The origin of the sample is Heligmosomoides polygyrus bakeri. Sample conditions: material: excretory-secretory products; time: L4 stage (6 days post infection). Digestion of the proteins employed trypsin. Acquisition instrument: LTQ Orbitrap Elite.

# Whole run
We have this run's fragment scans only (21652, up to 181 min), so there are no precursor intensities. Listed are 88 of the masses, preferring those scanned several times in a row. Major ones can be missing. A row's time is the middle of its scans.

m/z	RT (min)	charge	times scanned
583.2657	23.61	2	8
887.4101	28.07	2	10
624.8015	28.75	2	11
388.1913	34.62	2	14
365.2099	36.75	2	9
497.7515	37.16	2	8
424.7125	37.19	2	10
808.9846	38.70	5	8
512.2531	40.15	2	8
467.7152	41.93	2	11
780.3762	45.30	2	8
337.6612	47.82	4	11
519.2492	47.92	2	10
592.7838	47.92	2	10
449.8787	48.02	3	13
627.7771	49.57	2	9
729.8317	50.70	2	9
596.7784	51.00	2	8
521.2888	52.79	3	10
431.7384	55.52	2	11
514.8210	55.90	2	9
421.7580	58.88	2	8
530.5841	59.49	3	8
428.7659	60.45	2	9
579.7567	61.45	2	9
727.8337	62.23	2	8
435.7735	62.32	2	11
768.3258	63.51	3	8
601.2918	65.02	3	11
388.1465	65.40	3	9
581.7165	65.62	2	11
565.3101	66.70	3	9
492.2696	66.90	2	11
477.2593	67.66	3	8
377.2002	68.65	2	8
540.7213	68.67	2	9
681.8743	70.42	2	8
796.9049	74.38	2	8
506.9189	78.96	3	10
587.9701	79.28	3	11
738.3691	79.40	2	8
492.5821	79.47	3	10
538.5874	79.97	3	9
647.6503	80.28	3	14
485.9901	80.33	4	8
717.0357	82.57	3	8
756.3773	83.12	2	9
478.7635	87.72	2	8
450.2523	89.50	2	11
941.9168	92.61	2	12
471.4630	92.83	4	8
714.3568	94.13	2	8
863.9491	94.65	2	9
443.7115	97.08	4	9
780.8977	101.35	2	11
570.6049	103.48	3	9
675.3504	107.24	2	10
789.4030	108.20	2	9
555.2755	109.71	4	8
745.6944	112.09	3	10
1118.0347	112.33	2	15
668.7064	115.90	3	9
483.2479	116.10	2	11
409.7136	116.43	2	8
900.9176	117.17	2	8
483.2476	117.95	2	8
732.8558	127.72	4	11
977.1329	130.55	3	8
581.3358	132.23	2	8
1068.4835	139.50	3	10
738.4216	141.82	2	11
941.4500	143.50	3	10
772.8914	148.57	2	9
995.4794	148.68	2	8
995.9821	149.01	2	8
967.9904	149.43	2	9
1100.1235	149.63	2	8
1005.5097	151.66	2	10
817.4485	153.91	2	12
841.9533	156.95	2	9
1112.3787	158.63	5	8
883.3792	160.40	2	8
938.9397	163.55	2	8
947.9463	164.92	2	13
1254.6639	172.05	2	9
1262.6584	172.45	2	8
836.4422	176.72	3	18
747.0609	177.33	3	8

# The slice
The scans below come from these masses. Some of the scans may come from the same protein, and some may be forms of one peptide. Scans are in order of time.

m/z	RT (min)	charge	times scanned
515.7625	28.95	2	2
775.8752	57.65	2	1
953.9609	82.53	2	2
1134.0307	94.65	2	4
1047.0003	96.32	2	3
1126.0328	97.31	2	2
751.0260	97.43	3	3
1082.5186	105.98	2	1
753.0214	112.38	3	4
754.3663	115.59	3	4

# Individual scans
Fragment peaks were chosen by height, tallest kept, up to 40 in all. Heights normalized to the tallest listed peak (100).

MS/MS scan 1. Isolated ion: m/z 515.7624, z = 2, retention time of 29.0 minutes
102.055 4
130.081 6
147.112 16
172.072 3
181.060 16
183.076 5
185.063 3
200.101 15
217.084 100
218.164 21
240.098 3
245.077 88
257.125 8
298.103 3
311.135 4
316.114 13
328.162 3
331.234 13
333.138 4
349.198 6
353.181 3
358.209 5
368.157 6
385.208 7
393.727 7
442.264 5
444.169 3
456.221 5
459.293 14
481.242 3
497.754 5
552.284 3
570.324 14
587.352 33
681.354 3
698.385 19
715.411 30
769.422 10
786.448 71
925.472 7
Putative peptide: DEAQQQLAK (high)
Source protein: GLOBIN domain-containing protein (HPBE_LOCUS14590, A0A183G0G6)
Assigned peaks:
102.055 4 immonium E
130.081 6 unassigned
147.112 16 y1
172.072 3 unassigned
181.060 16 unassigned
183.076 5 unassigned
185.063 3 unassigned
200.101 15 unassigned
217.084 100 a2
218.164 21 unassigned
240.098 3 unassigned
245.077 88 b2
257.125 8 int. QQ
298.103 3 b3-H2O
311.135 4 unassigned
316.114 13 b3
328.162 3 int. AQQ
331.234 13 y3
333.138 4 unassigned
349.198 6 unassigned
353.181 3 unassigned
358.209 5 y6 2+
368.157 6 unassigned
385.208 7 unassigned
393.727 7 y7 2+
442.264 5 y4-NH3
444.169 3 b4
456.221 5 int. AQQQ
459.293 14 y4
481.242 3 unassigned
497.754 5 unassigned
552.284 3 unassigned
570.324 14 y5-NH3
587.352 33 y5
681.354 3 unassigned
698.385 19 y6-NH3
715.411 30 y6
769.422 10 y7-NH3
786.448 71 y7
925.472 7 unassigned

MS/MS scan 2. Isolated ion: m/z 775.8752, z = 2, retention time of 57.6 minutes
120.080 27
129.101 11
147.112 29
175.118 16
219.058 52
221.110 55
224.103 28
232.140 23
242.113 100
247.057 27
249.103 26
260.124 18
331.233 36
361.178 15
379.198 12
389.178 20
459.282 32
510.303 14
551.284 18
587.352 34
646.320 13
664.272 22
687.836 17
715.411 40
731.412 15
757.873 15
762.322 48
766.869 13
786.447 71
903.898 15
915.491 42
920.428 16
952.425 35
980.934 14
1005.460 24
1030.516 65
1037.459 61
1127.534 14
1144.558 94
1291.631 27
Compared with scan 1, the neutral mass is about 520.23 Da heavier. Recurring here: scan 1's y1, y3, y5, y6 and y7.
Putative peptide: GTTFNDEAQQQLAK (high)
Source protein: GLOBIN domain-containing protein (HPBE_LOCUS14590, A0A183G0G6)
Assigned peaks:
120.080 27 immonium F
129.101 11 y1-H2O
147.112 29 y1
175.118 16 unassigned
219.058 52 unassigned
221.110 55 unassigned
224.103 28 unassigned
232.140 23 unassigned
242.113 100 b3-H2O
247.057 27 unassigned
249.103 26 unassigned
260.124 18 b3
331.233 36 y3
361.178 15 unassigned
379.198 12 unassigned
389.178 20 b4-H2O
459.282 32 unassigned
510.303 14 unassigned
551.284 18 unassigned
587.352 34 y5
646.320 13 y11 2+
664.272 22 unassigned
687.836 17 y12-H2O 2+
715.411 40 y6
731.412 15 unassigned
757.873 15 unassigned
762.322 48 unassigned
766.869 13 precursor-H2O 2+
786.447 71 y7
903.898 15 unassigned
915.491 42 y8
920.428 16 unassigned
952.425 35 unassigned
980.934 14 unassigned
1005.460 24 unassigned
1030.516 65 y9
1037.459 61 unassigned
1127.534 14 y10-NH3
1144.558 94 y10
1291.631 27 y11

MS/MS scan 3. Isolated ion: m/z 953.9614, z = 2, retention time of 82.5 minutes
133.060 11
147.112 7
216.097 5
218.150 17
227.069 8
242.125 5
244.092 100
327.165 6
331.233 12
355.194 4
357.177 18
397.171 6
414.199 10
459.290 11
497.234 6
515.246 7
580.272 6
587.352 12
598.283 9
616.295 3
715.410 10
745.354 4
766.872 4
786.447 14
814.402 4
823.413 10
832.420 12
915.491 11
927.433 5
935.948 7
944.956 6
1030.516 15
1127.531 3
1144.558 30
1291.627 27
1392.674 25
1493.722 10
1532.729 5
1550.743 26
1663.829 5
Relative to scan 2, the neutral mass is about 356.17 Da heavier. Shared peaks include scan 2's y3, y5, y6, y7, y8, y9, y10 and y11. Shifted by that mass: that scan's b3 to 616.295 (b6 here).
Putative peptide: DQLGTTFNDEAQQQLAK (high)
Source protein: GLOBIN domain-containing protein (HPBE_LOCUS14590, A0A183G0G6)
Assigned peaks:
133.060 11 unassigned
147.112 7 y1
216.097 5 a2
218.150 17 y2
227.069 8 b2-NH3
242.125 5 unassigned
244.092 100 b2
327.165 6 unassigned
331.233 12 y3
355.194 4 unassigned
357.177 18 b3
397.171 6 b4-NH3
414.199 10 b4
459.290 11 y4
497.234 6 b5-H2O
515.246 7 b5
580.272 6 unassigned
587.352 12 y5
598.283 9 b6-H2O
616.295 3 b6
715.410 10 y6
745.354 4 b7-H2O
766.872 4 y14-H2O 2+
786.447 14 y7
814.402 4 unassigned
823.413 10 y15-H2O 2+
832.420 12 y15 2+
915.491 11 y8
927.433 5 unassigned
935.948 7 unassigned
944.956 6 precursor-H2O 2+
1030.516 15 y9
1127.531 3 y10-NH3
1144.558 30 y10
1291.627 27 y11
1392.674 25 y12
1493.722 10 y13
1532.729 5 y14-H2O
1550.743 26 y14
1663.829 5 y15

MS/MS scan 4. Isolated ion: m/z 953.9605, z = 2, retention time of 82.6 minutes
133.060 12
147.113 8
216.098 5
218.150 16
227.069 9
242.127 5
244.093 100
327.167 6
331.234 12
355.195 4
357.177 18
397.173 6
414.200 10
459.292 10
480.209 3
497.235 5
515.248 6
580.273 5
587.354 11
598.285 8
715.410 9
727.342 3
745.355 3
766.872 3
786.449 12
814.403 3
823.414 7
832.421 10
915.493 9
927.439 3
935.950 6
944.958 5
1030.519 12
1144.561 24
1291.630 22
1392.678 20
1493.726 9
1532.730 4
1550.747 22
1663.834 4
The same precursor as scan 3 and at about the same time. The peaks in common include that scan's y9, y10, y11, y12, y13, y14, y15 and y15 2+.
Putative peptide: DQLGTTFNDEAQQQLAK (high)
Source protein: GLOBIN domain-containing protein (HPBE_LOCUS14590, A0A183G0G6)
Assigned peaks:
133.060 12 unassigned
147.113 8 y1
216.098 5 a2
218.150 16 y2
227.069 9 b2-NH3
242.127 5 unassigned
244.093 100 b2
327.167 6 unassigned
331.234 12 y3
355.195 4 unassigned
357.177 18 b3
397.173 6 b4-NH3
414.200 10 b4
459.292 10 y4
480.209 3 unassigned
497.235 5 b5-H2O
515.248 6 b5
580.273 5 unassigned
587.354 11 y5
598.285 8 b6-H2O
715.410 9 y6
727.342 3 unassigned
745.355 3 b7-H2O
766.872 3 y14-H2O 2+
786.449 12 y7
814.403 3 unassigned
823.414 7 y15-H2O 2+
832.421 10 y15 2+
915.493 9 y8
927.439 3 unassigned
935.950 6 unassigned
944.958 5 precursor-H2O 2+
1030.519 12 y9
1144.561 24 y10
1291.630 22 y11
1392.678 20 y12
1493.726 9 y13
1532.730 4 y14-H2O
1550.747 22 y14
1663.834 4 y15

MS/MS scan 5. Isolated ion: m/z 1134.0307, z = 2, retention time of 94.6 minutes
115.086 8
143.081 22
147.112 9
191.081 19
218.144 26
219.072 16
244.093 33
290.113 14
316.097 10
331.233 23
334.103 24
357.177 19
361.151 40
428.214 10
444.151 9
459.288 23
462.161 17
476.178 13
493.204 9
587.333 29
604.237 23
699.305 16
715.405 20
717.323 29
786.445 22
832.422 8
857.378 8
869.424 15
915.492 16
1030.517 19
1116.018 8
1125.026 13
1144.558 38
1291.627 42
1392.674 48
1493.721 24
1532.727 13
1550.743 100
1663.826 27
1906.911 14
Against scan 3, this peptide measures about 360.14 Da heavier. The peaks in common include that scan's y9, y10, y11, y12, y13, y14, y15 and y15 2+. Shifted by that mass: scan 3's b2 to 604.237 (b5 here), b3 to 717.323 (b6 here).
Putative peptide: AAW(+31.99)DQLGTTFNDEAQQQLAK (fairly high)
Source protein: GLOBIN domain-containing protein (HPBE_LOCUS14590, A0A183G0G6)
Assigned peaks:
115.086 8 a2
143.081 22 b2
147.112 9 y1
191.081 19 unassigned
218.144 26 unassigned
219.072 16 unassigned
244.093 33 int. DQ
290.113 14 int. AW(+31.99)
316.097 10 unassigned
331.233 23 y3
334.103 24 int. W(+31.99)D
357.177 19 int. DQL
361.151 40 b3
428.214 10 unassigned
444.151 9 unassigned
459.288 23 y4
462.161 17 int. W(+31.99)DQ
476.178 13 b4
493.204 9 unassigned
587.333 29 unassigned
604.237 23 b5
699.305 16 b6-H2O
715.405 20 y6
717.323 29 b6
786.445 22 y7
832.422 8 y15 2+
857.378 8 b8-H2O
869.424 15 unassigned
915.492 16 y8
1030.517 19 y9
1116.018 8 unassigned
1125.026 13 precursor-H2O 2+
1144.558 38 y10
1291.627 42 y11
1392.674 48 y12
1493.721 24 y13
1532.727 13 y14-H2O
1550.743 100 y14
1663.826 27 y15
1906.911 14 y17

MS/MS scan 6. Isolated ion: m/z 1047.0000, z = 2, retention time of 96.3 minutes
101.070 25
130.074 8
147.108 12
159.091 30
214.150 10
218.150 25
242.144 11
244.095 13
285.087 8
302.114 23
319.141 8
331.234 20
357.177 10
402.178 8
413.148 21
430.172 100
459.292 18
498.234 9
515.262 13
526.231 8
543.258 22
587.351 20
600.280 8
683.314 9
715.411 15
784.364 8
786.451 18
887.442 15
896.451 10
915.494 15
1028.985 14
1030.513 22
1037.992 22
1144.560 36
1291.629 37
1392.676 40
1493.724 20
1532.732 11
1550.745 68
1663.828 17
Relative to scan 3, this peptide measures about 186.08 Da heavier. Shared peaks include that scan's y8, y9, y10, y11, y12, y13, y14 and y15. Shifted by that mass: scan 3's b2 to 430.172 (b3 here), b3 to 543.258 (b4 here), b4 to 600.280 (b5 here).
Putative peptide: WDQLGTTFNDEAQQQLAK (high)
Source protein: GLOBIN domain-containing protein (HPBE_LOCUS14590, A0A183G0G6)
Assigned peaks:
101.070 25 immonium Q
130.074 8 unassigned
147.108 12 unassigned
159.091 30 immonium W
214.150 10 unassigned
218.150 25 y2
242.144 11 unassigned
244.095 13 int. DQ
285.087 8 unassigned
302.114 23 b2
319.141 8 unassigned
331.234 20 y3
357.177 10 int. DQL
402.178 8 a3
413.148 21 b3-NH3
430.172 100 b3
459.292 18 y4
498.234 9 unassigned
515.262 13 a4
526.231 8 b4-NH3
543.258 22 b4
587.351 20 y5
600.280 8 b5
683.314 9 b6-H2O
715.411 15 y6
784.364 8 b7-H2O
786.451 18 y7
887.442 15 y16-H2O 2+
896.451 10 y16 2+
915.494 15 y8
1028.985 14 unassigned
1030.513 22 y9
1037.992 22 precursor-H2O 2+
1144.560 36 y10
1291.629 37 y11
1392.676 40 y12
1493.724 20 y13
1532.732 11 y14-H2O
1550.745 68 y14
1663.828 17 y15

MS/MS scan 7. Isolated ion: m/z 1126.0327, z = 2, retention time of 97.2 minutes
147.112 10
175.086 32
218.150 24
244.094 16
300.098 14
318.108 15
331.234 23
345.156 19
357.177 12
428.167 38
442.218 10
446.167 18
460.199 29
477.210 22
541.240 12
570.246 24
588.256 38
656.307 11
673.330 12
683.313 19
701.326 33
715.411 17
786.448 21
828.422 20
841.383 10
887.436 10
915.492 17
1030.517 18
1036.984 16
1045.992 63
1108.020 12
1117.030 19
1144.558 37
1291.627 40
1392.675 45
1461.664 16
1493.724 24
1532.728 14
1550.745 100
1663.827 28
Compared with scan 5, the neutral mass is about 16.00 Da lighter. Shared peaks include scan 5's y8, y9, y10, y11, y12, y13, y14 and y15. Moved by the same mass: scan 5's b3 to 345.156, b6 to 701.326.
Putative peptide: AAW(+15.99)DQLGTTFNDEAQQQLAK (medium)
Source protein: GLOBIN domain-containing protein (HPBE_LOCUS14590, A0A183G0G6), if the peptide is right
Assigned peaks:
147.112 10 y1
175.086 32 unassigned
218.150 24 y2
244.094 16 int. DQ
300.098 14 unassigned
318.108 15 int. W(+15.99)D
331.234 23 y3
345.156 19 b3
357.177 12 int. DQL
428.167 38 unassigned
442.218 10 unassigned
446.167 18 int. W(+15.99)DQ
460.199 29 unassigned
477.210 22 unassigned
541.240 12 unassigned
570.246 24 unassigned
588.256 38 unassigned
656.307 11 unassigned
673.330 12 a6
683.313 19 b6-H2O
701.326 33 b6
715.411 17 y6
786.448 21 y7
828.422 20 unassigned
841.383 10 b8-H2O
887.436 10 y16-H2O 2+
915.492 17 y8
1030.517 18 y9
1036.984 16 unassigned
1045.992 63 y18-H2O 2+
1108.020 12 unassigned
1117.030 19 precursor-H2O 2+
1144.558 37 y10
1291.627 40 y11
1392.675 45 y12
1461.664 16 unassigned
1493.724 24 y13
1532.728 14 y14-H2O
1550.745 100 y14
1663.827 28 y15

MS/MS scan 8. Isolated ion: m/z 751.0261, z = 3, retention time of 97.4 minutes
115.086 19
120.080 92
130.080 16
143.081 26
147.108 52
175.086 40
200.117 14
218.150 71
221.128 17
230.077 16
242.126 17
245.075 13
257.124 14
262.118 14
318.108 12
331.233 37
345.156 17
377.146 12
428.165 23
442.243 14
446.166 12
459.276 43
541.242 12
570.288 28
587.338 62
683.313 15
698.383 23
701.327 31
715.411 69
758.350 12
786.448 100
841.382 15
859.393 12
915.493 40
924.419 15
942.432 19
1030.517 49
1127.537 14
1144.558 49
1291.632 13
Against scan 5, the neutral mass is about 15.99 Da lighter. Recurring here: scan 5's b2, y3, y6, y7, y8, y9, y10 and y11. Shifted by that mass: scan 5's b3 to 345.156, b6 to 701.327.
Putative peptide: AAW(+15.99)DQLGTTFNDEAQQQLAK (fairly high)
Source protein: GLOBIN domain-containing protein (HPBE_LOCUS14590, A0A183G0G6)
Assigned peaks:
115.086 19 a2
120.080 92 immonium F
130.080 16 unassigned
143.081 26 b2
147.108 52 unassigned
175.086 40 unassigned
200.117 14 unassigned
218.150 71 y2
221.128 17 unassigned
230.077 16 int. ND
242.126 17 unassigned
245.075 13 int. DE
257.124 14 int. QQ
262.118 14 int. FN
318.108 12 int. W(+15.99)D
331.233 37 y3
345.156 17 b3
377.146 12 int. FND
428.165 23 unassigned
442.243 14 unassigned
446.166 12 int. W(+15.99)DQ
459.276 43 unassigned
541.242 12 unassigned
570.288 28 unassigned
587.338 62 unassigned
683.313 15 b6-H2O
698.383 23 y6-NH3
701.327 31 b6
715.411 69 y6
758.350 12 b7
786.448 100 y7
841.382 15 b8-H2O
859.393 12 b8
915.493 40 y8
924.419 15 unassigned
942.432 19 b9-H2O
1030.517 49 y9
1127.537 14 y10-NH3
1144.558 49 y10
1291.632 13 y11

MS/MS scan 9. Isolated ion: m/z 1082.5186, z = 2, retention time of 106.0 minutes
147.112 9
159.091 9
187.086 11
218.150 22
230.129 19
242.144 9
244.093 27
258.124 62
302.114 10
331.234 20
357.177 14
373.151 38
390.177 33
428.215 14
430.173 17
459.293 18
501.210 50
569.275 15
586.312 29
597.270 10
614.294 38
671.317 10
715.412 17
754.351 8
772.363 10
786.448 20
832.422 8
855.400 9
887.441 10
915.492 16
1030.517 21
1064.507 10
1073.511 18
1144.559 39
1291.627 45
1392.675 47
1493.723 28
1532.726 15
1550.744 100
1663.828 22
Compared with scan 6, the neutral mass is about 71.04 Da heavier. The peaks in common include scan 6's y8, y9, y10, y11, y12, y13, y14 and y15. Moved by the same mass: scan 6's b2 to 373.151 (b3 here), b3 to 501.210 (b4 here), b4 to 614.294 (b5 here), b5 to 671.317 (b6 here).
Putative peptide: AWDQLGTTFNDEAQQQLAK (high)
Source protein: GLOBIN domain-containing protein (HPBE_LOCUS14590, A0A183G0G6)
Assigned peaks:
147.112 9 y1
159.091 9 immonium W
187.086 11 unassigned
218.150 22 y2
230.129 19 a2
242.144 9 unassigned
244.093 27 int. DQ
258.124 62 b2
302.114 10 int. WD
331.234 20 y3
357.177 14 int. DQL
373.151 38 b3
390.177 33 unassigned
428.215 14 unassigned
430.173 17 int. WDQ
459.293 18 y4
501.210 50 b4
569.275 15 unassigned
586.312 29 unassigned
597.270 10 b5-NH3
614.294 38 b5
671.317 10 b6
715.412 17 y6
754.351 8 b7-H2O
772.363 10 b7
786.448 20 y7
832.422 8 y15 2+
855.400 9 b8-H2O
887.441 10 y16-H2O 2+
915.492 16 y8
1030.517 21 y9
1064.507 10 unassigned
1073.511 18 precursor-H2O 2+
1144.559 39 y10
1291.627 45 y11
1392.675 47 y12
1493.723 28 y13
1532.726 15 y14-H2O
1550.744 100 y14
1663.828 22 y15

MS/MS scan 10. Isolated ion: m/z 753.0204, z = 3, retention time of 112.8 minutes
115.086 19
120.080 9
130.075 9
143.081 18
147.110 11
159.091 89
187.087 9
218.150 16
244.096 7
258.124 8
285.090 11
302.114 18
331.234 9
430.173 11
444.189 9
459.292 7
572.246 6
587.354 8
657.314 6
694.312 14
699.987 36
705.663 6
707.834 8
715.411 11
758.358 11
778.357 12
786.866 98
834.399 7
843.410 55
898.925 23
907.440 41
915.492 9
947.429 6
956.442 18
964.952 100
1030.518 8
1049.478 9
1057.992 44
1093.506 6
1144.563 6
Putative peptide: unidentified

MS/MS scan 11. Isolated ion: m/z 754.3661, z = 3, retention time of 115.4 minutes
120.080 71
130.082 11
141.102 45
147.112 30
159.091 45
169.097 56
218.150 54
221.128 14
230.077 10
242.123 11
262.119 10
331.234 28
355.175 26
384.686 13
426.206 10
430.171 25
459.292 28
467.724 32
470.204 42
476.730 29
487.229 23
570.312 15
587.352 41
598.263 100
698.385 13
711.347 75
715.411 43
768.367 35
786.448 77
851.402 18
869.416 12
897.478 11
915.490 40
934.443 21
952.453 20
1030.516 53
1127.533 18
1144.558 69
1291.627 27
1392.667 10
Against scan 5, the neutral mass is about 5.97 Da lighter. The peaks in common include scan 5's y4, y6, y7, y8, y9, y10, y11 and y12. Shifted by that mass: scan 5's b3 to 355.175, b4 to 470.204, b5 to 598.263, b6 to 711.347.
Putative peptide: (+26.02)-AAWDQLGTTFNDEAQQQLAK (fairly high)
Source protein: GLOBIN domain-containing protein (HPBE_LOCUS14590, A0A183G0G6)
Assigned peaks:
120.080 71 immonium F
130.082 11 unassigned
141.102 45 a2
147.112 30 y1
159.091 45 immonium W
169.097 56 b2
218.150 54 y2
221.128 14 unassigned
230.077 10 int. ND
242.123 11 unassigned
262.119 10 int. FN
331.234 28 y3
355.175 26 b3
384.686 13 unassigned
426.206 10 unassigned
430.171 25 int. WDQ
459.292 28 y4
467.724 32 unassigned
470.204 42 b4
476.730 29 unassigned
487.229 23 unassigned
570.312 15 unassigned
587.352 41 y5
598.263 100 b5
698.385 13 y6-NH3
711.347 75 b6
715.411 43 y6
768.367 35 b7
786.448 77 y7
851.402 18 b8-H2O
869.416 12 b8
897.478 11 y8-H2O
915.490 40 y8
934.443 21 unassigned
952.453 20 b9-H2O
1030.516 53 y9
1127.533 18 y10-NH3
1144.558 69 y10
1291.627 27 y11
1392.667 10 y12

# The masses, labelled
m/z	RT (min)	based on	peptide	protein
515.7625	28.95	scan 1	DEAQQQLAK	GLOBIN domain-containing protein (A0A183G0G6)
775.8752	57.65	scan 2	GTTFNDEAQQQLAK	GLOBIN domain-containing protein (A0A183G0G6)
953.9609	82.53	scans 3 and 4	DQLGTTFNDEAQQQLAK	GLOBIN domain-containing protein (A0A183G0G6)
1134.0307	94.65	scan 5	AAW(+31.99)DQLGTTFNDEAQQQLAK	GLOBIN domain-containing protein (A0A183G0G6)
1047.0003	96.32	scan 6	WDQLGTTFNDEAQQQLAK	GLOBIN domain-containing protein (A0A183G0G6)
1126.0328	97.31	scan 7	AAW(+15.99)DQLGTTFNDEAQQQLAK (uncertain)	GLOBIN domain-containing protein (A0A183G0G6), if the peptide is right
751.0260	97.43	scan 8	AAW(+15.99)DQLGTTFNDEAQQQLAK	GLOBIN domain-containing protein (A0A183G0G6)
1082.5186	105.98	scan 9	AWDQLGTTFNDEAQQQLAK	GLOBIN domain-containing protein (A0A183G0G6)
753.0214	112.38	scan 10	unlabelled	-
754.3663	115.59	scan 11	(+26.02)-AAWDQLGTTFNDEAQQQLAK	GLOBIN domain-containing protein (A0A183G0G6)

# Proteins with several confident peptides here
- Scans 1, 2, 3, 4, 5, 6, 8, 9 and 11: 6 peptides of GLOBIN domain-containing protein (HPBE_LOCUS14590, A0A183G0G6). These scans cover residues 151-170 of its 176 residues. Scan 7 may belong here too.